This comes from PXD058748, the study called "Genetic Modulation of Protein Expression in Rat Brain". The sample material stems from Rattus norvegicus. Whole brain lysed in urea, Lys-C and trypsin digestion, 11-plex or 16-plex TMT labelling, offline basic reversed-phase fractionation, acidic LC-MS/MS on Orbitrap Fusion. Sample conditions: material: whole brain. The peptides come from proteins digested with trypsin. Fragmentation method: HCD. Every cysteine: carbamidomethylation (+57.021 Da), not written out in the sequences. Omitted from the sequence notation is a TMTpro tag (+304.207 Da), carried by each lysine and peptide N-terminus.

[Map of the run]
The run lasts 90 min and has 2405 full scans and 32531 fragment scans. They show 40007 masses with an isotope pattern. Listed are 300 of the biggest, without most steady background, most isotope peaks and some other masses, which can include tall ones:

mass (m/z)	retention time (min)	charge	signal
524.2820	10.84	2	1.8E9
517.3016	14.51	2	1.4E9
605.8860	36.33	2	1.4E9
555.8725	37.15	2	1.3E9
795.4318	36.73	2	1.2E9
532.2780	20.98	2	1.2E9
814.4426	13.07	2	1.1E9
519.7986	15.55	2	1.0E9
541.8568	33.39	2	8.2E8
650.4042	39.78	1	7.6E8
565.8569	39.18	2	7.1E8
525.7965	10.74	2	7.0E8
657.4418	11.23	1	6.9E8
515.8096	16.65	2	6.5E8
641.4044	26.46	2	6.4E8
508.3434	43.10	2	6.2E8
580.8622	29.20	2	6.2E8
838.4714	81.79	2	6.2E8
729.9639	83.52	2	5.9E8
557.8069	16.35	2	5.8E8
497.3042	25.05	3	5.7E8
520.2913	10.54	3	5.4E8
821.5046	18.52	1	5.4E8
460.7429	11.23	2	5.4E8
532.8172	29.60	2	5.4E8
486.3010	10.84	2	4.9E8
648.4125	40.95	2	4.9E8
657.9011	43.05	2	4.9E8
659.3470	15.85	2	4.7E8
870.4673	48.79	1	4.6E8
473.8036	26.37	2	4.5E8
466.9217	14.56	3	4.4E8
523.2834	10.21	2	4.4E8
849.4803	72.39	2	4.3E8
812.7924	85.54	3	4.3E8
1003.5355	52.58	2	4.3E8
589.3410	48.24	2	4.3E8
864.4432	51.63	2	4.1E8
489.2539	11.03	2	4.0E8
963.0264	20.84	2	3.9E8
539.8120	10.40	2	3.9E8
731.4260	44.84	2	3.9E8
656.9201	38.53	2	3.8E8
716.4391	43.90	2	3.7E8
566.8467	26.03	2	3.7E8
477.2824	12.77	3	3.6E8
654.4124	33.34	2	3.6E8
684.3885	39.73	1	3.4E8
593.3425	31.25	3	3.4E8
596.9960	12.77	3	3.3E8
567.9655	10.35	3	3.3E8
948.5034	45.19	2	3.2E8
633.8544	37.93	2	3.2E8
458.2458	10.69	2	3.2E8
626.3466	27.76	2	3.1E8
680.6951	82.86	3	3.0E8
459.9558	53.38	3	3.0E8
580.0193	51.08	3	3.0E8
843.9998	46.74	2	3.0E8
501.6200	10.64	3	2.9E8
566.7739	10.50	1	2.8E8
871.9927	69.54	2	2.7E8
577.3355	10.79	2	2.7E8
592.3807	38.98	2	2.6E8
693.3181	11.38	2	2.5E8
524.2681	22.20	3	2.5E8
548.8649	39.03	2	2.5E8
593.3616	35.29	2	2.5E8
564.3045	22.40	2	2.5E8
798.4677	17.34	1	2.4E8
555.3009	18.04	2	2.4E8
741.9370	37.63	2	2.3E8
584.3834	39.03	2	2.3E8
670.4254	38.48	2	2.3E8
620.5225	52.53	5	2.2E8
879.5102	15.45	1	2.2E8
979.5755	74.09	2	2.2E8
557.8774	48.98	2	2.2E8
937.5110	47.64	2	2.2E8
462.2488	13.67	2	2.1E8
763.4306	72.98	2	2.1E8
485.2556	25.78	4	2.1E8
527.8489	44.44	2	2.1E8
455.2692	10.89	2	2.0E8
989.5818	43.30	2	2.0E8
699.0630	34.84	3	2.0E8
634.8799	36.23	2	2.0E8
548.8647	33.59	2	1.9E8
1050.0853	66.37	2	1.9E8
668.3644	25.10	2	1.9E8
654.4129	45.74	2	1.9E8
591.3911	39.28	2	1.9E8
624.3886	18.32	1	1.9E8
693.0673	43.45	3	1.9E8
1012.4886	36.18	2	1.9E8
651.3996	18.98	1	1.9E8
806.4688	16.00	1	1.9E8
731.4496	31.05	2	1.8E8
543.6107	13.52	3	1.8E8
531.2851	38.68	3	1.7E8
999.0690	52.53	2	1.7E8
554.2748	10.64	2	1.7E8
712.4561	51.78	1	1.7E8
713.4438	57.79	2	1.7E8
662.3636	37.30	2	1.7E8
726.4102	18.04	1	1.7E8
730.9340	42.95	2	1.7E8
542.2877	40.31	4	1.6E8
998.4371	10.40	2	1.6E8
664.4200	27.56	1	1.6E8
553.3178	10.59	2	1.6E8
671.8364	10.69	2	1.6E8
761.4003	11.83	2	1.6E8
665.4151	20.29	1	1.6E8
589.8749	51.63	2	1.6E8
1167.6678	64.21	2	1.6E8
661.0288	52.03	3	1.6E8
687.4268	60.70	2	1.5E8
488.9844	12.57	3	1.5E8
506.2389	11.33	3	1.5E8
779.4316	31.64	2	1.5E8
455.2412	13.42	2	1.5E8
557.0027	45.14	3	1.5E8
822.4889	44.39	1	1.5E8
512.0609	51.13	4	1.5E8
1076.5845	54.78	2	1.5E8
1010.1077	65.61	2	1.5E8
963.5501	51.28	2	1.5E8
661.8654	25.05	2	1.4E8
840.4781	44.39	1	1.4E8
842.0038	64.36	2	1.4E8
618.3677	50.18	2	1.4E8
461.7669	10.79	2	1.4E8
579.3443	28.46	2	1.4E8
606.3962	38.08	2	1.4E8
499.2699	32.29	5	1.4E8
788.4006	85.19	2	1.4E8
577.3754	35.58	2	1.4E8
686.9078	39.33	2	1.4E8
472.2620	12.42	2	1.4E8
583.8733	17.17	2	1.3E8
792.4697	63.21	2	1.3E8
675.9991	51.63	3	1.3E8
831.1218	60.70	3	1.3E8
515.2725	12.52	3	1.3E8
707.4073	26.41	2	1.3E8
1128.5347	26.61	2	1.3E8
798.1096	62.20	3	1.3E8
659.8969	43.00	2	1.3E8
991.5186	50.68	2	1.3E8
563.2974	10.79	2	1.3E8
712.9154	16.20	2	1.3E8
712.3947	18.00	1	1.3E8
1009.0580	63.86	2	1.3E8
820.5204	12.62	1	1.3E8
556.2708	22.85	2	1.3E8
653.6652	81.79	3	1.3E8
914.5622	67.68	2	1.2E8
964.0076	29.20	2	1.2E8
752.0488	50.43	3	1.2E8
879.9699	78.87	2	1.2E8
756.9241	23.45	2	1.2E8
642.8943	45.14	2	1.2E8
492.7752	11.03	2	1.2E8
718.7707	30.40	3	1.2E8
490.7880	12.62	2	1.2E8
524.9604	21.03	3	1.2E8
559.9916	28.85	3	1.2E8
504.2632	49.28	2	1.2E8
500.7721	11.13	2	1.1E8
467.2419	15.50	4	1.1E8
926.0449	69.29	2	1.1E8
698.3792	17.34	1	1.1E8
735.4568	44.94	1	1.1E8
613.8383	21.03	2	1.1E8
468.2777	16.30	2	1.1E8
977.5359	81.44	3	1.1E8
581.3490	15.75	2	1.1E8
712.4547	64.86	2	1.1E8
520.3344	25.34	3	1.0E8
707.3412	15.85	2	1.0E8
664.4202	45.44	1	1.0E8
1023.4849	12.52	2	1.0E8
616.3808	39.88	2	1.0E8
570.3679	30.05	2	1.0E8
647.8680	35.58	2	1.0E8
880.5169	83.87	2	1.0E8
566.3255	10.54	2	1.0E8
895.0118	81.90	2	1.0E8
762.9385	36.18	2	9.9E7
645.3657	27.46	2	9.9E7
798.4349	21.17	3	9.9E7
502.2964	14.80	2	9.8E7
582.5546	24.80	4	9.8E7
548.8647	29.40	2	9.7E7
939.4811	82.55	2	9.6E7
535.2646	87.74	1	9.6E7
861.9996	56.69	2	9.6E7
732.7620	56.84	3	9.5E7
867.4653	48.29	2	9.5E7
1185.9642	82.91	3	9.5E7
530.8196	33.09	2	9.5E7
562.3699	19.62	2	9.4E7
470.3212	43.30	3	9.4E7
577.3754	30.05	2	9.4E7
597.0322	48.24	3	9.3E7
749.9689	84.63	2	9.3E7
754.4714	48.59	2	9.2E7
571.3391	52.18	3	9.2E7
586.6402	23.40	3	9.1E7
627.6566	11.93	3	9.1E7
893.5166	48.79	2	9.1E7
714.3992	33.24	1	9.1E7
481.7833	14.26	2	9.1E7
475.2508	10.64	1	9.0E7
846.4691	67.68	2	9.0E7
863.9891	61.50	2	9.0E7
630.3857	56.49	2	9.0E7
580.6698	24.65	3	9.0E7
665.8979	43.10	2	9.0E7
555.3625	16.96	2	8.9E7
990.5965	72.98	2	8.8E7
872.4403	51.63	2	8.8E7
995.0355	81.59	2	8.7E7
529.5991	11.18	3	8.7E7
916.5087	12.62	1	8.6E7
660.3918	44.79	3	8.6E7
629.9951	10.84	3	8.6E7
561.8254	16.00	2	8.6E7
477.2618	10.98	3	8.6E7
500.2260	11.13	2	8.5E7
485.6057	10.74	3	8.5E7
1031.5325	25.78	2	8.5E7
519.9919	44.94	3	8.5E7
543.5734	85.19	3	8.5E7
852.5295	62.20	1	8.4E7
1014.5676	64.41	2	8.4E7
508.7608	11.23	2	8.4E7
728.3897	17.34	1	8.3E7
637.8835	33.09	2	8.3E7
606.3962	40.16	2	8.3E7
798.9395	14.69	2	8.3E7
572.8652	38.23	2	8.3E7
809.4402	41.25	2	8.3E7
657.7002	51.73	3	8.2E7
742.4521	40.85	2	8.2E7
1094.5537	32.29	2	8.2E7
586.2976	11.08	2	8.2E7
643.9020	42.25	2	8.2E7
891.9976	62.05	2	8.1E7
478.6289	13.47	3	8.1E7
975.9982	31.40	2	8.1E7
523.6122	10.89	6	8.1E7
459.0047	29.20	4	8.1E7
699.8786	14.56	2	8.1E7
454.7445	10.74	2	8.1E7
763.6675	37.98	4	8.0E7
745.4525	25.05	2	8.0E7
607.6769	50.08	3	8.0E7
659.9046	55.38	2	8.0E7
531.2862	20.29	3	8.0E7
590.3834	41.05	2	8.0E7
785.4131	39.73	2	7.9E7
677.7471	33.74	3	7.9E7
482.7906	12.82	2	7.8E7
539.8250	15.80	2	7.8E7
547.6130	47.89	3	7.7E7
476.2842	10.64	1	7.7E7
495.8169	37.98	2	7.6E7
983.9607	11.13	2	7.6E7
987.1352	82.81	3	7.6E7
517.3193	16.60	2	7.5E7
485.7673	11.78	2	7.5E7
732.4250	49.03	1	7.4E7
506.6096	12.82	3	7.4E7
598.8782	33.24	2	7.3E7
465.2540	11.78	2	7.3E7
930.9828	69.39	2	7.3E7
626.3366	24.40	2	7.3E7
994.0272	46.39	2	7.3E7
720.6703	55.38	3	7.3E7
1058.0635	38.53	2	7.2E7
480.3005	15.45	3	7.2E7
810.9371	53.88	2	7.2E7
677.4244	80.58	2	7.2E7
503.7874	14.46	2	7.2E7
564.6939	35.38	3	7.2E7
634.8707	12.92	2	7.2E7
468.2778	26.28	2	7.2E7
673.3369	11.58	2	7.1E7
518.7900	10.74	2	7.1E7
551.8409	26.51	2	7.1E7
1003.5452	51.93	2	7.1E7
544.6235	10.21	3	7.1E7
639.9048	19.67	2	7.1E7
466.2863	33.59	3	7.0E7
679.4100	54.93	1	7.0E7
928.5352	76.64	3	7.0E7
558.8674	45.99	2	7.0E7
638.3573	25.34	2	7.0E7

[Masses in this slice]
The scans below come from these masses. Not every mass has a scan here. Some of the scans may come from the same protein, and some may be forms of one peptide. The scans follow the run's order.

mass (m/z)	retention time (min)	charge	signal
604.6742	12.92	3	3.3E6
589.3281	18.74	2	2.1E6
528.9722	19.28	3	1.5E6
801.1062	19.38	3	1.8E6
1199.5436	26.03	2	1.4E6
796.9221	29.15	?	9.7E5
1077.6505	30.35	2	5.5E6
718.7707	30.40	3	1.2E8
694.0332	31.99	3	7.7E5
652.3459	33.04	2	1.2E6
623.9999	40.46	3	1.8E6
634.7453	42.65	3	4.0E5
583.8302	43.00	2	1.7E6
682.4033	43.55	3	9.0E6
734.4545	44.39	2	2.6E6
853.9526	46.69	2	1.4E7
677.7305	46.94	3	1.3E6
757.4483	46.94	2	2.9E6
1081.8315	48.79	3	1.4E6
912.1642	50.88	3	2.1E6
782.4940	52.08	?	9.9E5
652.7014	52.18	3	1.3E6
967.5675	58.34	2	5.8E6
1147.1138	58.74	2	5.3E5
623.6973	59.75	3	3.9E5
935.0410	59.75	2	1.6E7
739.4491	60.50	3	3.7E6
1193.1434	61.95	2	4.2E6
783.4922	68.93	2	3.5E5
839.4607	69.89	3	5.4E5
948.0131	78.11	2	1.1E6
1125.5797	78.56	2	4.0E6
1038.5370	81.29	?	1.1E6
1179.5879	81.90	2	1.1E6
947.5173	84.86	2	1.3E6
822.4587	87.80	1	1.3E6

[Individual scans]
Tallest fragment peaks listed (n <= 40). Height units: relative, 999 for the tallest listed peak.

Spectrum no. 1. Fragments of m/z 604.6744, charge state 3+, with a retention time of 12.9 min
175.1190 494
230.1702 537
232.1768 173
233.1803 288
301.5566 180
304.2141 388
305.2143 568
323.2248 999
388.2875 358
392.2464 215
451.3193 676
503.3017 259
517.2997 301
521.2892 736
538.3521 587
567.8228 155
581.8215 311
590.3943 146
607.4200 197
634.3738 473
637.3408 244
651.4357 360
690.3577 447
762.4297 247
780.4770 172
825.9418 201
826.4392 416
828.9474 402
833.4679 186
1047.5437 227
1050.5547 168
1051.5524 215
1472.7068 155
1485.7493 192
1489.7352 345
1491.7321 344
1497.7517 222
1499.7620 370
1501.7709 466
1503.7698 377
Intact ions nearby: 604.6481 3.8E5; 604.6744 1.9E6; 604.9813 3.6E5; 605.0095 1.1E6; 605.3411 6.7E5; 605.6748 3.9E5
Leading candidate: SEIQAEQDRK (99%)
Peaks accounted for:
m/z 304.2141: y2++
m/z 305.2143: tag ion
m/z 392.2464: b1+
m/z 451.3193: y1+
m/z 521.2892: b2+
m/z 590.3943: y2-NH3+
m/z 607.4200: y2+
m/z 634.3738: b3+
m/z 762.4297: b4+
m/z 833.4679: b5+

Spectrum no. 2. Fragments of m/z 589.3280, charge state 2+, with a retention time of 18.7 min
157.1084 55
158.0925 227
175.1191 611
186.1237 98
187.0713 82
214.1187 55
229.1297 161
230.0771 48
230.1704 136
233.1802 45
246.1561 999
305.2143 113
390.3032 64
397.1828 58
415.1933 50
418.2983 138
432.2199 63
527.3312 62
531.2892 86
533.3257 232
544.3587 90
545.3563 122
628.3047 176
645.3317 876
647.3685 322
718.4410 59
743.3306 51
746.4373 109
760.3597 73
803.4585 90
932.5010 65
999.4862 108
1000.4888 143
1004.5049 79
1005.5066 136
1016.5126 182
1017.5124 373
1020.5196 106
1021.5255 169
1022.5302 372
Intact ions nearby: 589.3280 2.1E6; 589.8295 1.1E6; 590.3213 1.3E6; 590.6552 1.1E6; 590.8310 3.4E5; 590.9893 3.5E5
Leading candidate: LDNVGEAR (99%)
Peaks accounted for:
m/z 157.1084: y1-H2O+
m/z 158.0925: y1-NH3+
m/z 175.1191: y1+
m/z 186.1237: NV-CO internal
m/z 187.0713: GE internal
m/z 214.1187: NV internal
m/z 229.1297: y2-NH3+
m/z 230.0771: DN internal
m/z 246.1561: y2+
m/z 305.2143: tag ion
m/z 390.3032: a1+
m/z 415.1933: y4-NH3+
m/z 418.2983: b1+
m/z 432.2199: y4+
m/z 531.2892: y5+
m/z 533.3257: b2+
m/z 628.3047: y6-NH3+
m/z 645.3317: y6+
m/z 647.3685: b3+
m/z 718.4410: a4+
m/z 743.3306: y7-NH3+
m/z 746.4373: b4+
m/z 760.3597: y7+
m/z 803.4585: b5+
m/z 932.5010: b6+

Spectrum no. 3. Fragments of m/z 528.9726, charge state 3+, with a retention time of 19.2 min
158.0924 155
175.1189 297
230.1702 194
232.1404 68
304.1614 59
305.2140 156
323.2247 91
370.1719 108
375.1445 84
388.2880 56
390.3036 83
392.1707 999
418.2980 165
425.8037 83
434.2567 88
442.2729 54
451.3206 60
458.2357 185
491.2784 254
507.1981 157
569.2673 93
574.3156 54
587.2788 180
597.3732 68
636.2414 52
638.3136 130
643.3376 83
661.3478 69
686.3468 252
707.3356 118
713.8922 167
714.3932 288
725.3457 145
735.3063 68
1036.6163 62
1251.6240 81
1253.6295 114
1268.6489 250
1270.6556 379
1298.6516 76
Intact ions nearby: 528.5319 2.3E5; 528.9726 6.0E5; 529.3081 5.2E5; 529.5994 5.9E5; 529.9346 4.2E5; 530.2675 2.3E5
Leading candidate: IKVEDCGR (99%)
Peaks accounted for:
m/z 158.0924: y1-NH3+
m/z 175.1189: y1+
m/z 232.1404: y2+
m/z 305.2140: tag ion
m/z 375.1445: y3-NH3+
m/z 390.3036: a1+
m/z 392.1707: y3+
m/z 418.2980: b1+
m/z 425.8037: b2++
m/z 507.1981: y4+
m/z 597.3732: b5++
m/z 636.2414: y5+
m/z 735.3063: y6+

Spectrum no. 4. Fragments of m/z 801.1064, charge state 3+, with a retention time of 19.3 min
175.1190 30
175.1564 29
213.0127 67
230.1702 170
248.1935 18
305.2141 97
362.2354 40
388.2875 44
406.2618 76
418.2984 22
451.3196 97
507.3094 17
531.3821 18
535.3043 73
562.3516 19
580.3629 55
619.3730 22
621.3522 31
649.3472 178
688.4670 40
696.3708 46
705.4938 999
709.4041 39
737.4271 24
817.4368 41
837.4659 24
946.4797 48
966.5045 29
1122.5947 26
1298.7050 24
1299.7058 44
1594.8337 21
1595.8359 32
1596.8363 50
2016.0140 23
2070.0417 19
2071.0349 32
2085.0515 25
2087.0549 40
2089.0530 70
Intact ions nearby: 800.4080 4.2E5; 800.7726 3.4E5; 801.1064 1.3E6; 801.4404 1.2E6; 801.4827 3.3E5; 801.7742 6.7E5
Leading candidate: TENPAEGKEQEEK (99%)
Peaks accounted for:
m/z 305.2141: tag ion
m/z 406.2618: b1+
m/z 451.3196: y1+
m/z 507.3094: a2+
m/z 535.3043: b2+
m/z 562.3516: y2-H2O+
m/z 580.3629: y2+
m/z 619.3730: EGK internal
m/z 621.3522: a3+
m/z 649.3472: b3+
m/z 709.4041: y3+
m/z 817.4368: b5+
m/z 837.4659: y4+
m/z 946.4797: b6+
m/z 966.5045: y5+

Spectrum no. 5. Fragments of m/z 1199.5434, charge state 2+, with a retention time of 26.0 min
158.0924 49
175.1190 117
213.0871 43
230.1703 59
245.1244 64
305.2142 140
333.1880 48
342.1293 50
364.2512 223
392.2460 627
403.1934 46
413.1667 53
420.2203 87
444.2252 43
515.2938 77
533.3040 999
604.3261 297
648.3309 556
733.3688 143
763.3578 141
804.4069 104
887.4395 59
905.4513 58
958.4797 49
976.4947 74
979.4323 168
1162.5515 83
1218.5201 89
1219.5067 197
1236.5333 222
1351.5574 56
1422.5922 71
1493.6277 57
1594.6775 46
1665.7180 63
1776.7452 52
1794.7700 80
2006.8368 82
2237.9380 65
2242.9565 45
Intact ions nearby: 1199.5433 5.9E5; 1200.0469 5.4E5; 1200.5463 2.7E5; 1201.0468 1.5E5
Leading candidate: SPDEATAADQESEDDLSASR (99%)
Peaks accounted for:
m/z 158.0924: y1-NH3+
m/z 175.1190: y1+
m/z 213.0871: PD internal
m/z 245.1244: y2-NH3+
m/z 305.2142: tag ion
m/z 333.1880: y3+
m/z 342.1293: PDE internal
m/z 364.2512: a1+
m/z 392.2460: b1+
m/z 403.1934: y4-NH3+
m/z 413.1667: PDEA internal
m/z 420.2203: y4+
m/z 515.2938: y5-H2O+
m/z 533.3040: y5+
m/z 604.3261: b3+
m/z 648.3309: y6+
m/z 733.3688: b4+
m/z 763.3578: y7+
m/z 804.4069: b5+
m/z 887.4395: b6-H2O+
m/z 905.4513: b6+
m/z 958.4797: b7-H2O+
m/z 976.4947: b7+
m/z 979.4323: y9+
m/z 1162.5515: b9+
m/z 1218.5201: y11-H2O+
m/z 1219.5067: y11-NH3+
m/z 1236.5333: y11+
m/z 1351.5574: y12+
m/z 1422.5922: y13+
m/z 1493.6277: y14+
m/z 1594.6775: y15+
m/z 1665.7180: y16+
m/z 1776.7452: y17-H2O+
m/z 1794.7700: y17+
m/z 2006.8368: y19+

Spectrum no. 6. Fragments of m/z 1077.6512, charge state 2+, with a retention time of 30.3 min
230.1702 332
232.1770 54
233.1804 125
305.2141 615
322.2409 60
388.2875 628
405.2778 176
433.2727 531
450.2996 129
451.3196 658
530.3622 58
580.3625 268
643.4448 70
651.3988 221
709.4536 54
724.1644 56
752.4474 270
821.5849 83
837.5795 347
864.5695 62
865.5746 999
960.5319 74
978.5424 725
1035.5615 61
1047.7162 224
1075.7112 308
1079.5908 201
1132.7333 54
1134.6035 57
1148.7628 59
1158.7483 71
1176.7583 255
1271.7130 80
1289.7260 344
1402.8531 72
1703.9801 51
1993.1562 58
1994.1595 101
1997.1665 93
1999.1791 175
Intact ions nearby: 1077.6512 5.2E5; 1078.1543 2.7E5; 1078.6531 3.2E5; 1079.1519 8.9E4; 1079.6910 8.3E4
Leading candidate: QKPITPETAEK (99%)
Peaks accounted for:
m/z 305.2141: tag ion
m/z 405.2778: a1+
m/z 433.2727: b1+
m/z 451.3196: y1+
m/z 530.3622: KP internal
m/z 580.3625: y2+
m/z 643.4448: KPI internal
m/z 651.3988: y3+
m/z 752.4474: y4+
m/z 837.5795: a2+
m/z 865.5746: b2+
m/z 960.5319: y6-H2O+
m/z 978.5424: y6+
m/z 1047.7162: a4+
m/z 1075.7112: b4+
m/z 1079.5908: y7+
m/z 1148.7628: a5+
m/z 1158.7483: b5-H2O+
m/z 1176.7583: b5+
m/z 1271.7130: y9-H2O+
m/z 1289.7260: y9+
m/z 1402.8531: b7+
m/z 1703.9801: b10+

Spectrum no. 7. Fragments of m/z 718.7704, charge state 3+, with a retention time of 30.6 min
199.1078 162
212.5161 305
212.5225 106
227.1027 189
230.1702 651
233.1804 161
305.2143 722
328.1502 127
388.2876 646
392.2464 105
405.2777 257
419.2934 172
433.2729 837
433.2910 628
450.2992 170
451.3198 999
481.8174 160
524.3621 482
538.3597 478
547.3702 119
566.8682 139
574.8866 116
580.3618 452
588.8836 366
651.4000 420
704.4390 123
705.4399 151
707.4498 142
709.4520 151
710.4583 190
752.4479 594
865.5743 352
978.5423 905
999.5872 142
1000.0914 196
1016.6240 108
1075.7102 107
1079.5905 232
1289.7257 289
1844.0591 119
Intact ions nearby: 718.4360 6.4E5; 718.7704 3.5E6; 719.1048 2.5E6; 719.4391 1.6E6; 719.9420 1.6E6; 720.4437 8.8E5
Same neutral mass as scan 6, at another charge and at about the same time. The peaks in common include that scan's b4+, y1+, y2+, y3+, y4+, y6+, y7+ and y9+.
Leading candidate: QKPITPETAEK (99%)
Peaks accounted for:
m/z 199.1078: TP internal
m/z 227.1027: PE internal
m/z 305.2143: tag ion
m/z 328.1502: TPE internal
m/z 405.2777: a1+
m/z 433.2729: b1+
m/z 433.2910: b2++
m/z 451.3198: y1+
m/z 481.8174: b3++
m/z 538.3597: b4++
m/z 580.3618: y2+
m/z 588.8836: b5++
m/z 651.4000: y3+
m/z 752.4479: y4+
m/z 865.5743: b2+
m/z 978.5423: y6+
m/z 1075.7102: b4+
m/z 1079.5905: y7+
m/z 1289.7257: y9+

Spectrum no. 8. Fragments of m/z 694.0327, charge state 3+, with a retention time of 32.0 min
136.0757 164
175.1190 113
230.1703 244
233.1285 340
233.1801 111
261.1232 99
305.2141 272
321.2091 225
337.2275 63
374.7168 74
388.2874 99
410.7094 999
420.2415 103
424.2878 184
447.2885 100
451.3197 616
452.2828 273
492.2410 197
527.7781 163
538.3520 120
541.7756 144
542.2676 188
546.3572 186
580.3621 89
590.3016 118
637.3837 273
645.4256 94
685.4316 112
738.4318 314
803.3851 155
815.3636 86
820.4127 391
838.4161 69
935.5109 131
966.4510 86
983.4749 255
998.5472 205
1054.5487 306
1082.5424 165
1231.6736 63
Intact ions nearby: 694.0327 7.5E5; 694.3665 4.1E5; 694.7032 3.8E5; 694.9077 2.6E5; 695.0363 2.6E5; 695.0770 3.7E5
Leading candidate: DREDYVPYTGEK (99%)
Peaks accounted for:
m/z 136.0757: Imm-Y
m/z 233.1285: PY-CO internal
m/z 261.1232: PY internal
m/z 305.2141: tag ion
m/z 410.7094: b4++
m/z 420.2415: b1+
m/z 451.3197: y1+
m/z 492.2410: b5++
m/z 541.7756: b6++
m/z 580.3621: y2+
m/z 590.3016: b7++
m/z 637.3837: y3+
m/z 738.4318: y4+
m/z 803.3851: b4-NH3+
m/z 820.4127: b4+
m/z 966.4510: b5-NH3+
m/z 983.4749: b5+
m/z 998.5472: y6+
m/z 1054.5487: a6+
m/z 1082.5424: b6+

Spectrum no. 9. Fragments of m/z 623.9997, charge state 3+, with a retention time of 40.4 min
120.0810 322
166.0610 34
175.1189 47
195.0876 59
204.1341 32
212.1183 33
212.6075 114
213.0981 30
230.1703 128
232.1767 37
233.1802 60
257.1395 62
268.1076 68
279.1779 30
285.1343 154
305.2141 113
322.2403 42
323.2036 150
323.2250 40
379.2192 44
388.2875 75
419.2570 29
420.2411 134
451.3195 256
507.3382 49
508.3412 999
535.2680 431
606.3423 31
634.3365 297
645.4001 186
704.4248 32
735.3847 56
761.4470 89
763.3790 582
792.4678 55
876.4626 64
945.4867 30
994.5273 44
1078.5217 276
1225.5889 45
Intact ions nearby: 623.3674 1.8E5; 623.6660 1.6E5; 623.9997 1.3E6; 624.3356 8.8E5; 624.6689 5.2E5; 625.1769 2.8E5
Leading candidate: DDVELSDFHGK (99%)
Peaks accounted for:
m/z 120.0810: Imm-F
m/z 195.0876: HG internal
m/z 257.1395: FH-CO internal
m/z 285.1343: FH internal
m/z 305.2141: tag ion
m/z 323.2036: y3++
m/z 420.2411: b1+
m/z 451.3195: y1+
m/z 508.3412: y2+
m/z 535.2680: b2+
m/z 606.3423: a3+
m/z 634.3365: b3+
m/z 645.4001: y3+
m/z 735.3847: a4+
m/z 763.3790: b4+
m/z 792.4678: y4+
m/z 876.4626: b5+
m/z 945.4867: b6-H2O+
m/z 994.5273: y6+
m/z 1078.5217: b7+
m/z 1225.5889: b8+

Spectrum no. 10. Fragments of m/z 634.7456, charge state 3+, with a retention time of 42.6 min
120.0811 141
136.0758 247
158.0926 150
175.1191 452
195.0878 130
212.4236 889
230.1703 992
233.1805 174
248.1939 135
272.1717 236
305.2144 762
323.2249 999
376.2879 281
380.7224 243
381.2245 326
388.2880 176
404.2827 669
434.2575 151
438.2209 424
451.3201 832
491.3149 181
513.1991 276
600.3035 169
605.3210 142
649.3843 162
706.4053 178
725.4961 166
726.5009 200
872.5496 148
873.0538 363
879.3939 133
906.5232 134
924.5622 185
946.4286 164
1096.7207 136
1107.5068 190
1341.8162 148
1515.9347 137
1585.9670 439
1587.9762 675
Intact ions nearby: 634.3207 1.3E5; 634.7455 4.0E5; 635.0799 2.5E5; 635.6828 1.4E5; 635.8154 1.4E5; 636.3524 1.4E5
Leading candidate: VSSAGLSLKK (99%)
Peaks accounted for:
m/z 305.2144: tag ion
m/z 376.2879: a1+
m/z 404.2827: b1+
m/z 451.3201: y1+
m/z 491.3149: b2+
m/z 649.3843: b4+
m/z 706.4053: b5+
m/z 906.5232: b7+

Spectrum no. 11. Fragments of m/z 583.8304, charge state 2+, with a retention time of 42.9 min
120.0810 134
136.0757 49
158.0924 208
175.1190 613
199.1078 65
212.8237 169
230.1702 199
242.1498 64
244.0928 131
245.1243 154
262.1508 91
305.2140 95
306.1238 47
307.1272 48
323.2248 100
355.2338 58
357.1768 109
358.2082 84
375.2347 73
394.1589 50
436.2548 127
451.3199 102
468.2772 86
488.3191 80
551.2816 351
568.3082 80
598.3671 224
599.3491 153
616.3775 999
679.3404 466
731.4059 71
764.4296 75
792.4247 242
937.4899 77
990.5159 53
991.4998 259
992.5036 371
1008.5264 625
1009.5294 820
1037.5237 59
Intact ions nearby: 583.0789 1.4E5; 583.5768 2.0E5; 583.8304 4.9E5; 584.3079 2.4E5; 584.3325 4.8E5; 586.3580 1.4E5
Leading candidate: MDQIISR (99%)
Peaks accounted for:
m/z 158.0924: y1-NH3+
m/z 175.1190: y1+
m/z 242.1498: QI internal
m/z 244.0928: DQ internal
m/z 245.1243: y2-NH3+
m/z 262.1508: y2+
m/z 305.2140: tag ion
m/z 355.2338: QII internal
m/z 357.1768: DQI internal
m/z 358.2082: y3-NH3+
m/z 375.2347: y3+
m/z 436.2548: b1+
m/z 488.3191: y4+
m/z 551.2816: b2+
m/z 598.3671: y5-H2O+
m/z 599.3491: y5-NH3+
m/z 616.3775: y5+
m/z 679.3404: b3+
m/z 731.4059: y6+
m/z 764.4296: a4+
m/z 792.4247: b4+

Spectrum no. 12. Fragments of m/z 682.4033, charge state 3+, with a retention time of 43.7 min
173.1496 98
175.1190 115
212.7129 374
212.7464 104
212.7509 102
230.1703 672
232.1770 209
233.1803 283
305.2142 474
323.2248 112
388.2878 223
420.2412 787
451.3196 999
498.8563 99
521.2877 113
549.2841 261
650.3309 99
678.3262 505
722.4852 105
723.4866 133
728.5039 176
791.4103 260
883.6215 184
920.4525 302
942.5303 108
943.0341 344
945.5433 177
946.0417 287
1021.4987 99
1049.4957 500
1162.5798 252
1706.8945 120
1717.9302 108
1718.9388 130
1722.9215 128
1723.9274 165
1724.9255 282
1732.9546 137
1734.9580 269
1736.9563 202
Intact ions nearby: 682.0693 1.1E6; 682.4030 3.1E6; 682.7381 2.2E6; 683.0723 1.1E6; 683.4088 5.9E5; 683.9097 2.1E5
Leading candidate: DEELEEIKK (99%)
Peaks accounted for:
m/z 305.2142: tag ion
m/z 420.2412: b1+
m/z 451.3196: y1+
m/z 498.8563: y3++
m/z 521.2877: a2+
m/z 549.2841: b2+
m/z 650.3309: a3+
m/z 678.3262: b3+
m/z 791.4103: b4+
m/z 883.6215: y2+
m/z 920.4525: b5+
m/z 1021.4987: a6+
m/z 1049.4957: b6+
m/z 1162.5798: b7+

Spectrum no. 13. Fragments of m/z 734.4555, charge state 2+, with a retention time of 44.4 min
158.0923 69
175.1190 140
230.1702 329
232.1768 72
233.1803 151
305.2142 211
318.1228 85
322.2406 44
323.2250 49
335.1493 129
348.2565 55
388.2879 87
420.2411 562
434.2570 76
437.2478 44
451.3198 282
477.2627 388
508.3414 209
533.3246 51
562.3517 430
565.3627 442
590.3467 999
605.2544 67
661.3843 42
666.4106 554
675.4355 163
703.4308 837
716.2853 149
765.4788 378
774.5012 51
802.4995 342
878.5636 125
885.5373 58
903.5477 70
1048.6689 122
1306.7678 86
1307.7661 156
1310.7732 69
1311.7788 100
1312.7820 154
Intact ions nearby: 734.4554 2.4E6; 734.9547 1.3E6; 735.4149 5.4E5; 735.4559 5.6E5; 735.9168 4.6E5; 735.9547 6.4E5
Leading candidate: DGLIVTGGK (99%)
Peaks accounted for:
m/z 305.2142: tag ion
m/z 420.2411: b1+
m/z 451.3198: y1+
m/z 477.2627: b2+
m/z 508.3414: y2+
m/z 562.3517: a3+
m/z 565.3627: y3+
m/z 590.3467: b3+
m/z 666.4106: y4+
m/z 675.4355: a4+
m/z 703.4308: b4+
m/z 765.4788: y5+
m/z 774.5012: a5+
m/z 802.4995: b5+
m/z 878.5636: y6+
m/z 885.5373: b6-H2O+
m/z 903.5477: b6+
m/z 1048.6689: y8+

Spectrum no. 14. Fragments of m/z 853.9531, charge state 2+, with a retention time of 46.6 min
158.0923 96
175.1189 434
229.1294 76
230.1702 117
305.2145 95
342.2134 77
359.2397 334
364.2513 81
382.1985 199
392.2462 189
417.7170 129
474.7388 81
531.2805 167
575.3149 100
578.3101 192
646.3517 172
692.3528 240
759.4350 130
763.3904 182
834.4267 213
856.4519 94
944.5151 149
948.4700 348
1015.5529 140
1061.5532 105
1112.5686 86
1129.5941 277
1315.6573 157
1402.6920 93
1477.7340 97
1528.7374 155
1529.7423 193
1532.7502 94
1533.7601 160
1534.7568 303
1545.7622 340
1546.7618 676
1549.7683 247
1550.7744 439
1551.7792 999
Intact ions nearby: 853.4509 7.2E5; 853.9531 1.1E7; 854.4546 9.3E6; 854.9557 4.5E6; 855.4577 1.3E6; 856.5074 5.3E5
Leading candidate: SGENAANIASELAR (99%)
Peaks accounted for:
m/z 158.0923: y1-NH3+
m/z 175.1189: y1+
m/z 229.1294: y2-NH3+
m/z 305.2145: tag ion
m/z 342.2134: y3-NH3+
m/z 359.2397: y3+
m/z 364.2513: a1+
m/z 392.2462: b1+
m/z 575.3149: y5+
m/z 578.3101: b3+
m/z 646.3517: y6+
m/z 692.3528: b4+
m/z 759.4350: y7+
m/z 763.3904: b5+
m/z 834.4267: b6+
m/z 856.4519: y8-NH3+
m/z 944.5151: y9+
m/z 948.4700: b7+
m/z 1015.5529: y10+
m/z 1061.5532: b8+
m/z 1112.5686: y11-NH3+
m/z 1129.5941: y11+
m/z 1315.6573: y13+

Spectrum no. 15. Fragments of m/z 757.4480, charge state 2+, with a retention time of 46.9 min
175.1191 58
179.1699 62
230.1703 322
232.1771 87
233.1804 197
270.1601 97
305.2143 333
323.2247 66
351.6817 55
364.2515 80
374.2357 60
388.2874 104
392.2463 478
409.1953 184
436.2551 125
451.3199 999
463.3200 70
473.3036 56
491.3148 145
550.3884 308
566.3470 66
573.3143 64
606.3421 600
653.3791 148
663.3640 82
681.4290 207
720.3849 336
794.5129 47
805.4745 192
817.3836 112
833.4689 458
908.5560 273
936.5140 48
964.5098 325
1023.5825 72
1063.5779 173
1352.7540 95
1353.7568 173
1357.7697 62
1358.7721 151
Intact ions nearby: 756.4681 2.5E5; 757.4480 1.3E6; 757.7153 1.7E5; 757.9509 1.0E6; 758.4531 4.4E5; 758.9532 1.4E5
Leading candidate: SVDGGLMVK (99%)
Peaks accounted for:
m/z 305.2143: tag ion
m/z 364.2515: a1+
m/z 392.2463: b1+
m/z 451.3199: y1+
m/z 463.3200: a2+
m/z 473.3036: b2-H2O+
m/z 491.3148: b2+
m/z 550.3884: y2+
m/z 606.3421: b3+
m/z 663.3640: b4+
m/z 681.4290: y3+
m/z 720.3849: b5+
m/z 794.5129: y4+
m/z 805.4745: a6+
m/z 833.4689: b6+
m/z 908.5560: y6+
m/z 936.5140: a7+
m/z 964.5098: b7+
m/z 1023.5825: y7+
m/z 1063.5779: b8+

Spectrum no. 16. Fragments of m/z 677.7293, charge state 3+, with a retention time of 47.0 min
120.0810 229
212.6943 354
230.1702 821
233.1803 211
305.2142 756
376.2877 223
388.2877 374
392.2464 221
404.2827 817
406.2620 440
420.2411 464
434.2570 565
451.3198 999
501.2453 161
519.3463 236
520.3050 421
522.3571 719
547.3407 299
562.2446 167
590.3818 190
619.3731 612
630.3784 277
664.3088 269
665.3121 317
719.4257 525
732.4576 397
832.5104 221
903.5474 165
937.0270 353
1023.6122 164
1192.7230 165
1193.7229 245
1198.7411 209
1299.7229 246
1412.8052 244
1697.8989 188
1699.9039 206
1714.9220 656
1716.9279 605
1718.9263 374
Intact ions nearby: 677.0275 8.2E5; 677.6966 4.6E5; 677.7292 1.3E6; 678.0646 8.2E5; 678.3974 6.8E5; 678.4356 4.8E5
Leading candidate: SQVLFETEVSRK (99%)
Peaks accounted for:
m/z 120.0810: Imm-F
m/z 305.2142: tag ion
m/z 392.2464: b1+
m/z 451.3198: y1+
m/z 520.3050: b2+
m/z 619.3731: b3+
m/z 732.4576: b4+
m/z 1023.6122: y6+
m/z 1299.7229: y8+
m/z 1412.8052: y9+

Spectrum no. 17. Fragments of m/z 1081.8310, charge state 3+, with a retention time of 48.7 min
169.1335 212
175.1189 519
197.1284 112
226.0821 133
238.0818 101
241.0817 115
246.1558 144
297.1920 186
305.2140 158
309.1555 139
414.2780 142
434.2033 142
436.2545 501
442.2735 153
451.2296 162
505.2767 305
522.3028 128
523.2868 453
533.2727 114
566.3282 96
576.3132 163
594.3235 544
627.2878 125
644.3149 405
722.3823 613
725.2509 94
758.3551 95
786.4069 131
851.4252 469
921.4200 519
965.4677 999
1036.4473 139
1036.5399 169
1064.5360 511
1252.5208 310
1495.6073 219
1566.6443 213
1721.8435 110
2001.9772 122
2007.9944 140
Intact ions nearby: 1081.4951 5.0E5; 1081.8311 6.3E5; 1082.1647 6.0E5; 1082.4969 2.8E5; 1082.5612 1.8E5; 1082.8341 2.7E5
Leading candidate: MSAQENVPVM[Oxidation]NGVAGADSEDYNPWADR (99%)
Peaks accounted for:
m/z 169.1335: VP-CO internal
m/z 175.1189: y1+
m/z 197.1284: VP internal
m/z 305.2140: tag ion
m/z 436.2545: b1+
m/z 505.2767: b2-H2O+
m/z 523.2868: b2+
m/z 566.3282: a3+
m/z 576.3132: b3-H2O+
m/z 594.3235: b3+
m/z 627.2878: y5-NH3+
m/z 644.3149: y5+
m/z 722.3823: b4+
m/z 758.3551: y6+
m/z 851.4252: b5+
m/z 921.4200: y7+
m/z 965.4677: b6+
m/z 1036.4473: y8+
m/z 1036.5399: a7+
m/z 1064.5360: b7+
m/z 1252.5208: y10+
m/z 1495.6073: y13+
m/z 1566.6443: y14+

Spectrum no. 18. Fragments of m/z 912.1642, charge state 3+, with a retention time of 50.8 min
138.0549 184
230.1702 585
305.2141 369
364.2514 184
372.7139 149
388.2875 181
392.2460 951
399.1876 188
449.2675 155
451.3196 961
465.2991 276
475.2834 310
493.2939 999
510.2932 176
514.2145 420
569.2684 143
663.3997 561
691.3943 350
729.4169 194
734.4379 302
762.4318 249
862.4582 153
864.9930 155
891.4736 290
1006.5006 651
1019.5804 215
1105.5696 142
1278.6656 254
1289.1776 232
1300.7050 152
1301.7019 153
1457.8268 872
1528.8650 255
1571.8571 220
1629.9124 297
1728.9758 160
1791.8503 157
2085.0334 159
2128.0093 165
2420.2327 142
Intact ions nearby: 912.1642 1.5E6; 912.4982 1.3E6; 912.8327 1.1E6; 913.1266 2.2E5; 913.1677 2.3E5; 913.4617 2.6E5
Leading candidate: STPTAEDVTAPLVEERAPDK (99%)
Peaks accounted for:
m/z 305.2141: tag ion
m/z 364.2514: a1+
m/z 392.2460: b1+
m/z 399.1876: PTAE internal
m/z 451.3196: y1+
m/z 465.2991: a2+
m/z 475.2834: b2-H2O+
m/z 493.2939: b2+
m/z 510.2932: y6++
m/z 514.2145: PTAED internal
m/z 663.3997: y3+
m/z 691.3943: b4+
m/z 729.4169: y10++
m/z 734.4379: y4+
m/z 762.4318: b5+
m/z 864.9930: y13++
m/z 891.4736: b6+
m/z 1006.5006: b7+
m/z 1019.5804: y6+
m/z 1105.5696: b8+
m/z 1457.8268: y10+
m/z 1528.8650: y11+
m/z 1629.9124: y12+
m/z 1728.9758: y13+

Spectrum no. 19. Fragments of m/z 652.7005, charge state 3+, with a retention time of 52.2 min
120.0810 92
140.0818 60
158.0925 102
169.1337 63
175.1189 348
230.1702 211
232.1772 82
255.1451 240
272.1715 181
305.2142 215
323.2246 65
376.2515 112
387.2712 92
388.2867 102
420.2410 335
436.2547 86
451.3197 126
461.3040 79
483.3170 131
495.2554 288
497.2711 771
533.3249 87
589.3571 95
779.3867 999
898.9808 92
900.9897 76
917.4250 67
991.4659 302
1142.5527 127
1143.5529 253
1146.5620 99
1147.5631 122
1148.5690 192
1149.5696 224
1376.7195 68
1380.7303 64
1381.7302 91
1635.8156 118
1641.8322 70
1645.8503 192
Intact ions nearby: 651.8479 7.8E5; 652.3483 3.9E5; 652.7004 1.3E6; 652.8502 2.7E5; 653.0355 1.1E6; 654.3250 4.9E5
Leading candidate: DIKPDSFCLPR (99%)
Peaks accounted for:
m/z 120.0810: Imm-F
m/z 158.0925: y1-NH3+
m/z 175.1189: y1+
m/z 255.1451: y2-NH3+
m/z 272.1715: y2+
m/z 305.2142: tag ion
m/z 420.2410: b1+
m/z 483.3170: b3++
m/z 533.3249: b2+
m/z 589.3571: b5++
m/z 779.3867: y6+
m/z 991.4659: y8+

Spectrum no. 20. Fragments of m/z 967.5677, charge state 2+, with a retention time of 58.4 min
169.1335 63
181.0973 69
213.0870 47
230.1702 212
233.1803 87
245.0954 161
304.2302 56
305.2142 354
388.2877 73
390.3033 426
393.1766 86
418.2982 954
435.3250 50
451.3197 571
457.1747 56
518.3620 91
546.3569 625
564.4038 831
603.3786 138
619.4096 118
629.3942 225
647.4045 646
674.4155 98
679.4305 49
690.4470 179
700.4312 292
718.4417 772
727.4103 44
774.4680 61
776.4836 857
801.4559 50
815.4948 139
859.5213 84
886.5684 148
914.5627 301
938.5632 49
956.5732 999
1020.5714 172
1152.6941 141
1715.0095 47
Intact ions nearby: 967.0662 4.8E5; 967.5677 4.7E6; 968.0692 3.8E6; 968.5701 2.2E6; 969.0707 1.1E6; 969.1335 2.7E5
Leading candidate: LQTAPVPM[Oxidation]PDLK (99%)
Peaks accounted for:
m/z 213.0870: PD internal
m/z 245.0954: PM[Oxidation] internal
m/z 305.2142: tag ion
m/z 390.3033: a1+
m/z 418.2982: b1+
m/z 451.3197: y1+
m/z 457.1747: PM[Oxidation]PD internal
m/z 518.3620: a2+
m/z 546.3569: b2+
m/z 564.4038: y2+
m/z 619.4096: a3+
m/z 629.3942: b3-H2O+
m/z 647.4045: b3+
m/z 679.4305: y3+
m/z 690.4470: a4+
m/z 700.4312: b4-H2O+
m/z 718.4417: b4+
m/z 776.4836: y4+
m/z 815.4948: b5+
m/z 859.5213: y5-CH4SO+
m/z 886.5684: a6+
m/z 914.5627: b6+
m/z 956.5732: y6-CH4SO+
m/z 1020.5714: y6+
m/z 1152.6941: y8-CH4SO+

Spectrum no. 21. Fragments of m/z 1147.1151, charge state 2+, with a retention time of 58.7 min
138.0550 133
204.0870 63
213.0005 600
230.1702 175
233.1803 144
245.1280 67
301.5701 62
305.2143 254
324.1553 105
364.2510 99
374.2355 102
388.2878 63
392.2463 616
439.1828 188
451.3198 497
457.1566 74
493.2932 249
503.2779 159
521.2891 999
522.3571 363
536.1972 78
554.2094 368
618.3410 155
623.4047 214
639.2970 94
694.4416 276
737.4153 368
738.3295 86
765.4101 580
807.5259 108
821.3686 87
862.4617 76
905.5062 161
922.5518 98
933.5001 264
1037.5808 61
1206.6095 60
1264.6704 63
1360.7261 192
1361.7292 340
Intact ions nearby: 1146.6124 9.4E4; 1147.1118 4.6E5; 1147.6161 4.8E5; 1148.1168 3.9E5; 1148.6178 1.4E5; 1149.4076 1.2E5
Leading candidate: SEPFPAPPEDDIATAK (99%)
Peaks accounted for:
m/z 245.1280: PF internal
m/z 305.2143: tag ion
m/z 324.1553: PPE internal
m/z 364.2510: a1+
m/z 392.2463: b1+
m/z 439.1828: PPED internal
m/z 451.3198: y1+
m/z 457.1566: PEDD internal
m/z 493.2932: a2+
m/z 503.2779: b2-H2O+
m/z 521.2891: b2+
m/z 522.3571: y2+
m/z 554.2094: PPEDD internal
m/z 618.3410: b3+
m/z 623.4047: y3+
m/z 694.4416: y4+
m/z 737.4153: a4+
m/z 765.4101: b4+
m/z 807.5259: y5+
m/z 862.4617: b5+
m/z 905.5062: a6+
m/z 922.5518: y6+
m/z 933.5001: b6+
m/z 1037.5808: y7+
m/z 1360.7261: y10+

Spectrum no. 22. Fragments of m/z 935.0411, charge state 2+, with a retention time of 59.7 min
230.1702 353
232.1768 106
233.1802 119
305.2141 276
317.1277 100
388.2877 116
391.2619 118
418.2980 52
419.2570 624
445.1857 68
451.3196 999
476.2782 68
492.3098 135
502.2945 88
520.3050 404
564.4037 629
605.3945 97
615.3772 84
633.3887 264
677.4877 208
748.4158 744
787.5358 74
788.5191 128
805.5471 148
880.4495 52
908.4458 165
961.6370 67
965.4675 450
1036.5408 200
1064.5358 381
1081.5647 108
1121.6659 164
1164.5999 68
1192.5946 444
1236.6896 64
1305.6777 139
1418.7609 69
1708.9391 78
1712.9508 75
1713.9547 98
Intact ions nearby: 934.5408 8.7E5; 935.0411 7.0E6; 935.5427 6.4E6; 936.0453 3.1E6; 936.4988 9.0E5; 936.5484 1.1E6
Leading candidate: NTLDCGVQILK (99%)
Peaks accounted for:
m/z 305.2141: tag ion
m/z 317.1277: CGV internal
m/z 391.2619: a1+
m/z 419.2570: b1+
m/z 445.1857: CGVQ internal
m/z 451.3196: y1+
m/z 492.3098: a2+
m/z 502.2945: b2-H2O+
m/z 520.3050: b2+
m/z 564.4037: y2+
m/z 605.3945: a3+
m/z 615.3772: b3-H2O+
m/z 633.3887: b3+
m/z 677.4877: y3+
m/z 748.4158: b4+
m/z 787.5358: y4-H2O+
m/z 788.5191: y4-NH3+
m/z 805.5471: y4+
m/z 880.4495: a5+
m/z 908.4458: b5+
m/z 961.6370: y6+
m/z 965.4675: b6+
m/z 1036.5408: a7+
m/z 1064.5358: b7+
m/z 1121.6659: y7+
m/z 1164.5999: a8+
m/z 1192.5946: b8+
m/z 1236.6896: y8+
m/z 1305.6777: b9+
m/z 1418.7609: b10+

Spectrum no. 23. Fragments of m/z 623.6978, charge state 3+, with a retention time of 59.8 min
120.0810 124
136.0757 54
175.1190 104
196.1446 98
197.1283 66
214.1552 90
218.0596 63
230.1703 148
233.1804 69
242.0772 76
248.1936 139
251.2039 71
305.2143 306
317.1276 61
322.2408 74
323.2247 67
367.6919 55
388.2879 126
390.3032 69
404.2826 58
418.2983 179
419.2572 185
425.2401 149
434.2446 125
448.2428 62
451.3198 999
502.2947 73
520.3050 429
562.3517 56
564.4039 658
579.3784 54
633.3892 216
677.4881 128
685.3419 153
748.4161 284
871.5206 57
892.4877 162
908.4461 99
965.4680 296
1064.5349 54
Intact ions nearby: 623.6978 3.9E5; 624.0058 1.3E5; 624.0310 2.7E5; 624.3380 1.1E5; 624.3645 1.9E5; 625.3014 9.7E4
The same neutral mass as scan 22, in a different charge state and at about the same time. Recurring here: scan 22's b3+, b4+, b5+, b6+, b7+, y1+, y2+ and y3+.
Leading candidate: NTLDCGVQILK (99%)
Peaks accounted for:
m/z 218.0596: CG internal
m/z 305.2143: tag ion
m/z 317.1276: CGV internal
m/z 419.2572: b1+
m/z 451.3198: y1+
m/z 502.2947: b2-H2O+
m/z 520.3050: b2+
m/z 564.4039: y2+
m/z 633.3892: b3+
m/z 677.4881: y3+
m/z 748.4161: b4+
m/z 908.4461: b5+
m/z 965.4680: b6+
m/z 1064.5349: b7+

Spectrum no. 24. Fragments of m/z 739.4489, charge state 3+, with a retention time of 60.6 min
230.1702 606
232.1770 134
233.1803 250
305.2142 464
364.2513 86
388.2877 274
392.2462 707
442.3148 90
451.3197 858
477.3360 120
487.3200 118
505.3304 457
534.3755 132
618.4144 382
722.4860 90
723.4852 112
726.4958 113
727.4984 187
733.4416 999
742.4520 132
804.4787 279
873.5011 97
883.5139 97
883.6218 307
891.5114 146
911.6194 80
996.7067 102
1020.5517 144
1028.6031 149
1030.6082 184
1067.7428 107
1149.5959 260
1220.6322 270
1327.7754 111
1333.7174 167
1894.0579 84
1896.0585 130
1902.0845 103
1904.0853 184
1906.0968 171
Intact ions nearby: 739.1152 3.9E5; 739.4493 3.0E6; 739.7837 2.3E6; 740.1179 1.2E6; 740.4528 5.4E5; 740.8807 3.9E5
Leading candidate: SLLDASEEAIKK (99%)
Peaks accounted for:
m/z 305.2142: tag ion
m/z 364.2513: a1+
m/z 392.2462: b1+
m/z 442.3148: y2++
m/z 451.3197: y1+
m/z 477.3360: a2+
m/z 487.3200: b2-H2O+
m/z 505.3304: b2+
m/z 534.3755: y4++
m/z 618.4144: b3+
m/z 733.4416: b4+
m/z 742.4520: y8++
m/z 804.4787: b5+
m/z 873.5011: b6-H2O+
m/z 883.5139: b11++
m/z 883.6218: y2+
m/z 891.5114: b6+
m/z 996.7067: y3+
m/z 1020.5517: b7+
m/z 1067.7428: y4+
m/z 1149.5959: b8+
m/z 1220.6322: b9+
m/z 1333.7174: b10+

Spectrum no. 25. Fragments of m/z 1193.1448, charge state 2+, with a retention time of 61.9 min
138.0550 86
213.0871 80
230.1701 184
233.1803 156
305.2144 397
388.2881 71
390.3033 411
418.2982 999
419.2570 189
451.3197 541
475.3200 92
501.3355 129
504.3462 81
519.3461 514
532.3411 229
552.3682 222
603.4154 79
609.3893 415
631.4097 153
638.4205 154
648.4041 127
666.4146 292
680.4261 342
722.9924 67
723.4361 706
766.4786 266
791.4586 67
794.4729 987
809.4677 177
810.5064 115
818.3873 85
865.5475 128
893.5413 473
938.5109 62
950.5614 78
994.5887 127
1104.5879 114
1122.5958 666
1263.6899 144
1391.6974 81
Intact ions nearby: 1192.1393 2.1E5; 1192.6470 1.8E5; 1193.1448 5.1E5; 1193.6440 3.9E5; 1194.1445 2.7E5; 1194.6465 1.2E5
Leading candidate: LTFGAVTGPDPSEEAGTK (99%)
Peaks accounted for:
m/z 213.0871: PD internal
m/z 305.2144: tag ion
m/z 390.3033: a1+
m/z 418.2982: b1+
m/z 451.3197: y1+
m/z 501.3355: b2-H2O+
m/z 519.3461: b2+
m/z 552.3682: y2+
m/z 609.3893: y3+
m/z 638.4205: a3+
m/z 648.4041: b3-H2O+
m/z 666.4146: b3+
m/z 680.4261: y4+
m/z 723.4361: b4+
m/z 766.4786: a5+
m/z 791.4586: y5-H2O+
m/z 794.4729: b5+
m/z 809.4677: y5+
m/z 865.5475: a6+
m/z 893.5413: b6+
m/z 938.5109: y6+
m/z 994.5887: b7+
m/z 1104.5879: y8-H2O+
m/z 1122.5958: y8+
m/z 1263.6899: b10+
m/z 1391.6974: y11+

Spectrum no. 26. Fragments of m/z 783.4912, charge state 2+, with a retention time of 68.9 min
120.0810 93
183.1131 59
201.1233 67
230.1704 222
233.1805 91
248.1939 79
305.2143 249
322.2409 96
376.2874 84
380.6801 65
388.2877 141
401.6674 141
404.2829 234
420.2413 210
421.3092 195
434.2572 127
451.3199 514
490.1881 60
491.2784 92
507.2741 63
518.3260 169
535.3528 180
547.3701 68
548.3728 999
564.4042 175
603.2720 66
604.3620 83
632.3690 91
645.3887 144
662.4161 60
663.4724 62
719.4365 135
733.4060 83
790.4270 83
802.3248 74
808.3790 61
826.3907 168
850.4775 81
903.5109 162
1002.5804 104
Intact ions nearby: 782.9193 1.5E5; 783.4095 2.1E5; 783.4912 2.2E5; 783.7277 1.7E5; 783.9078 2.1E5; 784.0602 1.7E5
Leading candidate: EGLEGLVLK (99%)
Peaks accounted for:
m/z 305.2143: tag ion
m/z 434.2572: b1+
m/z 451.3199: y1+
m/z 491.2784: b2+
m/z 564.4042: y2+
m/z 604.3620: b3+
m/z 663.4724: y3+
m/z 733.4060: b4+
m/z 790.4270: b5+
m/z 903.5109: b6+
m/z 1002.5804: b7+

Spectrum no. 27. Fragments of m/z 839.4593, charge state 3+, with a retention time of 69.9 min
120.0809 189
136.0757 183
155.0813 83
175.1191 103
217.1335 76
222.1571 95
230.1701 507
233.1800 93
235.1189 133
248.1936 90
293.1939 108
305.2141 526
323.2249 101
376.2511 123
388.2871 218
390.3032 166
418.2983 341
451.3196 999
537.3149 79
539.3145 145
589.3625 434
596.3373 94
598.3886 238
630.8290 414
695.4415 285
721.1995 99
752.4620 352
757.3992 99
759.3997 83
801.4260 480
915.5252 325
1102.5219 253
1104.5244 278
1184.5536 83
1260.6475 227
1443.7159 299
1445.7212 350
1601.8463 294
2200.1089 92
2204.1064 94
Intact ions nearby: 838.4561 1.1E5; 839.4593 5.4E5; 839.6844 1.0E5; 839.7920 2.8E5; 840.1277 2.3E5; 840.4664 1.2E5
Leading candidate: LGNPSRSEDILDYGPFK (99%)
Peaks accounted for:
m/z 120.0809: Imm-F
m/z 136.0757: Imm-Y
m/z 155.0813: GP internal
m/z 305.2141: tag ion
m/z 390.3032: a1+
m/z 418.2983: b1+
m/z 451.3196: y1+
m/z 589.3625: b3+
m/z 598.3886: y2+
m/z 630.8290: b9++
m/z 695.4415: y3+
m/z 752.4620: y4+
m/z 801.4260: b12++
m/z 915.5252: y5+
m/z 1260.6475: b9+
m/z 1601.8463: b12+

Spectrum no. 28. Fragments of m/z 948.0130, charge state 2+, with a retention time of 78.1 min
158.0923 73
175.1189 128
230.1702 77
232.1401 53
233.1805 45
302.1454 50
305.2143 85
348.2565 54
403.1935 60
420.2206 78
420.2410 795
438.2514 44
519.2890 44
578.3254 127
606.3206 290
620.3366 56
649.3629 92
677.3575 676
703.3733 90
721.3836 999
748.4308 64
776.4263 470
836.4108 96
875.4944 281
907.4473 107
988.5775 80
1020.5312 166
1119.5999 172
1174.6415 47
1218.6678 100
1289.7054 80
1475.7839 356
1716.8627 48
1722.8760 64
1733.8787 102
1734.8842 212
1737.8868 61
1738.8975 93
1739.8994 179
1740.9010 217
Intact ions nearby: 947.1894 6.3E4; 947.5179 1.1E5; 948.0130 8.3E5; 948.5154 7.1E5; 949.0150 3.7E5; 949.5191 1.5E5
Leading candidate: DWAVVLADTTVTSGR (99%)
Peaks accounted for:
m/z 158.0923: y1-NH3+
m/z 175.1189: y1+
m/z 232.1401: y2+
m/z 302.1454: y3-NH3+
m/z 305.2143: tag ion
m/z 403.1935: y4-NH3+
m/z 420.2206: y4+
m/z 420.2410: b1+
m/z 519.2890: y5+
m/z 578.3254: a2+
m/z 606.3206: b2+
m/z 620.3366: y6+
m/z 649.3629: a3+
m/z 677.3575: b3+
m/z 703.3733: y7-H2O+
m/z 721.3836: y7+
m/z 748.4308: a4+
m/z 776.4263: b4+
m/z 836.4108: y8+
m/z 875.4944: b5+
m/z 907.4473: y9+
m/z 988.5775: b6+
m/z 1020.5312: y10+
m/z 1119.5999: y11+
m/z 1174.6415: b8+
m/z 1218.6678: y12+
m/z 1289.7054: y13+

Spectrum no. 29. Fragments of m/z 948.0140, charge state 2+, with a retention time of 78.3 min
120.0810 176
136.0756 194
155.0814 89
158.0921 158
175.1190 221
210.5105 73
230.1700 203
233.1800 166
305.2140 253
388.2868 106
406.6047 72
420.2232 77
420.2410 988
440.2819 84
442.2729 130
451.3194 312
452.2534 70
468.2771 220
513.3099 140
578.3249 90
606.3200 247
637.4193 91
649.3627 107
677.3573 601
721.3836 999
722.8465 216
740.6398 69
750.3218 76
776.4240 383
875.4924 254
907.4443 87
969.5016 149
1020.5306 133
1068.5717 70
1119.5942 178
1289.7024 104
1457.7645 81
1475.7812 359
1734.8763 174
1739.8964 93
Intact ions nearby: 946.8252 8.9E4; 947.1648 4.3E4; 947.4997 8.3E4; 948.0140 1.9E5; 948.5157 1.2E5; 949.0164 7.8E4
The same precursor as scan 28 and at about the same time. Recurring here: that scan's b5+, y1+, y4+, y7+, y9+, y10+, y11+ and y13+.
Leading candidate: DWAVVLADTTVTSGR (99%)
Peaks accounted for:
m/z 158.0921: y1-NH3+
m/z 175.1190: y1+
m/z 305.2140: tag ion
m/z 420.2232: y4+
m/z 420.2410: b1+
m/z 578.3249: a2+
m/z 606.3200: b2+
m/z 649.3627: a3+
m/z 677.3573: b3+
m/z 721.3836: y7+
m/z 776.4240: b4+
m/z 875.4924: b5+
m/z 907.4443: y9+
m/z 1020.5306: y10+
m/z 1119.5942: y11+
m/z 1289.7024: y13+
m/z 1457.7645: y14-H2O+

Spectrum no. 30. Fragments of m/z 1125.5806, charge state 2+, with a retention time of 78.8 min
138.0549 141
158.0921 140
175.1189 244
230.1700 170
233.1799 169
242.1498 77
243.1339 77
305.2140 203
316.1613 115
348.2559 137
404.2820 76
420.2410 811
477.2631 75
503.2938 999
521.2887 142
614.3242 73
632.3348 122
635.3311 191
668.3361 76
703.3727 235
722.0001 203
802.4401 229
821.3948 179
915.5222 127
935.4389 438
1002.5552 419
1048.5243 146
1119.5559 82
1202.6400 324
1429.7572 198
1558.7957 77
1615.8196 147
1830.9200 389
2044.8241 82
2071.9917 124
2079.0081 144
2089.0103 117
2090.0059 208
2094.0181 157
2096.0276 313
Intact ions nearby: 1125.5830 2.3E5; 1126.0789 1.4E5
Leading candidate: DTNGENIAESLVAEGLASR (99%)
Peaks accounted for:
m/z 158.0921: y1-NH3+
m/z 175.1189: y1+
m/z 242.1498: GLA internal
m/z 305.2140: tag ion
m/z 316.1613: y3-NH3+
m/z 420.2410: b1+
m/z 503.2938: y5+
m/z 521.2887: b2+
m/z 614.3242: y6-H2O+
m/z 632.3348: y6+
m/z 635.3311: b3+
m/z 703.3727: y7+
m/z 802.4401: y8+
m/z 821.3948: b5+
m/z 915.5222: y9+
m/z 935.4389: b6+
m/z 1002.5552: y10+
m/z 1048.5243: b7+
m/z 1119.5559: b8+
m/z 1202.6400: y12+
m/z 1429.7572: y14+
m/z 1558.7957: y15+
m/z 1615.8196: y16+
m/z 1830.9200: y18+

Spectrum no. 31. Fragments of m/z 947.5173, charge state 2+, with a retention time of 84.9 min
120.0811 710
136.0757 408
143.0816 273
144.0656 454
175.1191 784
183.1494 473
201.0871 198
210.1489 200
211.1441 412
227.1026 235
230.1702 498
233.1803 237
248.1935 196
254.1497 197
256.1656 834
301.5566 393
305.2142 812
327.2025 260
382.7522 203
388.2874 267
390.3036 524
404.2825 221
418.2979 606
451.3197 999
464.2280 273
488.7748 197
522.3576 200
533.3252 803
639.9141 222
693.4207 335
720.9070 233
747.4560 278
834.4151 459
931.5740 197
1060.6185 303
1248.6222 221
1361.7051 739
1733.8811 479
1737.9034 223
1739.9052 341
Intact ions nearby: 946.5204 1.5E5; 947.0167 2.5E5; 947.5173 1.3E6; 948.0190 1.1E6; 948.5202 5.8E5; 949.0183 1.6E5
Leading candidate: LDLTLAELQEMASR (99%)
Peaks accounted for:
m/z 175.1191: y1+
m/z 305.2142: tag ion
m/z 390.3036: a1+
m/z 418.2979: b1+
m/z 464.2280: y4+
m/z 533.3252: b2+
m/z 747.4560: b4+
m/z 834.4151: y7+
m/z 931.5740: b6+
m/z 1060.6185: b7+
m/z 1248.6222: y11+
m/z 1361.7051: y12+

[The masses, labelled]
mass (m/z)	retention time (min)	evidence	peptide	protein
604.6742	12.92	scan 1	SEIQAEQDRK	Immt
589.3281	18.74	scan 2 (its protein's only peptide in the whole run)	LDNVGEAR	Kcnh1 (rests on one peptide)
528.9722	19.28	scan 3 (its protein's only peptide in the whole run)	IKVEDCGR	Frrs1l (rests on one peptide)
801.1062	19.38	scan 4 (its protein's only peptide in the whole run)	TENPAEGKEQEEK	Matr3 (rests on one peptide)
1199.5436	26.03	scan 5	SPDEATAADQESEDDLSASR	Farp1
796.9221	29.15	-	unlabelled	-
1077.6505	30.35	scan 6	QKPITPETAEK	Cdc42
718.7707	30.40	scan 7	QKPITPETAEK	Cdc42
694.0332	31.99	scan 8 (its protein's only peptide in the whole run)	DREDYVPYTGEK	Tmod3 (rests on one peptide)
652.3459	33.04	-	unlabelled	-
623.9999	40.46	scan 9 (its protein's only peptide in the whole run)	DDVELSDFHGK	Pdpr (rests on one peptide)
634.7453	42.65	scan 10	VSSAGLSLKK	Ina
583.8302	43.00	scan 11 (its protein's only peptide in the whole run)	MDQIISR	RCG23054 (A6KN79) (rests on one peptide)
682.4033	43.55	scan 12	DEELEEIKK	Chp1
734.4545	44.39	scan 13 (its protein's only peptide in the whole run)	DGLIVTGGK	Eml5 (rests on one peptide)
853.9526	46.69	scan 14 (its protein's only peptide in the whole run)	SGENAANIASELAR	Adgrl1 (rests on one peptide)
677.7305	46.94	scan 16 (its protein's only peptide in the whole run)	SQVLFETEVSRK	Hspa13 (rests on one peptide)
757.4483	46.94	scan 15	SVDGGLMVK	Afdn
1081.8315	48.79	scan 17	MSAQENVPVM[Oxidation]NGVAGADSEDYNPWADR	Baiap2
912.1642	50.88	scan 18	STPTAEDVTAPLVEERAPDK	Mapt
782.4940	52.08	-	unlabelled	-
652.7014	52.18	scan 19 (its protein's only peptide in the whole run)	DIKPDSFCLPR	Cdh12 (rests on one peptide)
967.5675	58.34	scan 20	LQTAPVPM[Oxidation]PDLK	Mapt
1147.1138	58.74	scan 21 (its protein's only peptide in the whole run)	SEPFPAPPEDDIATAK	Katnb1 (rests on one peptide)
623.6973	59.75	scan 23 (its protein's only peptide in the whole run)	NTLDCGVQILK	Slc25a1 (rests on one peptide)
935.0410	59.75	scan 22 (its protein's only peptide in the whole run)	NTLDCGVQILK	Slc25a1 (rests on one peptide)
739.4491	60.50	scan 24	SLLDASEEAIKK	Vcl
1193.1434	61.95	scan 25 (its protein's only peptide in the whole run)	LTFGAVTGPDPSEEAGTK	Tgm2 (rests on one peptide)
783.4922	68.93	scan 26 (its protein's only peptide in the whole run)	EGLEGLVLK	Lig3 (rests on one peptide)
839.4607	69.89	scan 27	LGNPSRSEDILDYGPFK	Rpn1
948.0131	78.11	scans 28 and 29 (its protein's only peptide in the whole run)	DWAVVLADTTVTSGR	Spryd4 (rests on one peptide)
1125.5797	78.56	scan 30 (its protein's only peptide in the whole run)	DTNGENIAESLVAEGLASR	Snd1 (rests on one peptide)
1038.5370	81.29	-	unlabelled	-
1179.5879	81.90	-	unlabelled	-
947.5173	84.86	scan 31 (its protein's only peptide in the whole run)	LDLTLAELQEMASR	Tp53bp2 (rests on one peptide)
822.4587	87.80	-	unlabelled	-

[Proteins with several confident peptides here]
- Scans 18 and 20: 2 peptides of Microtubule-associated protein tau (Mapt, P19332). These scans cover residues 57-76 and 554-565 of its 752 residues.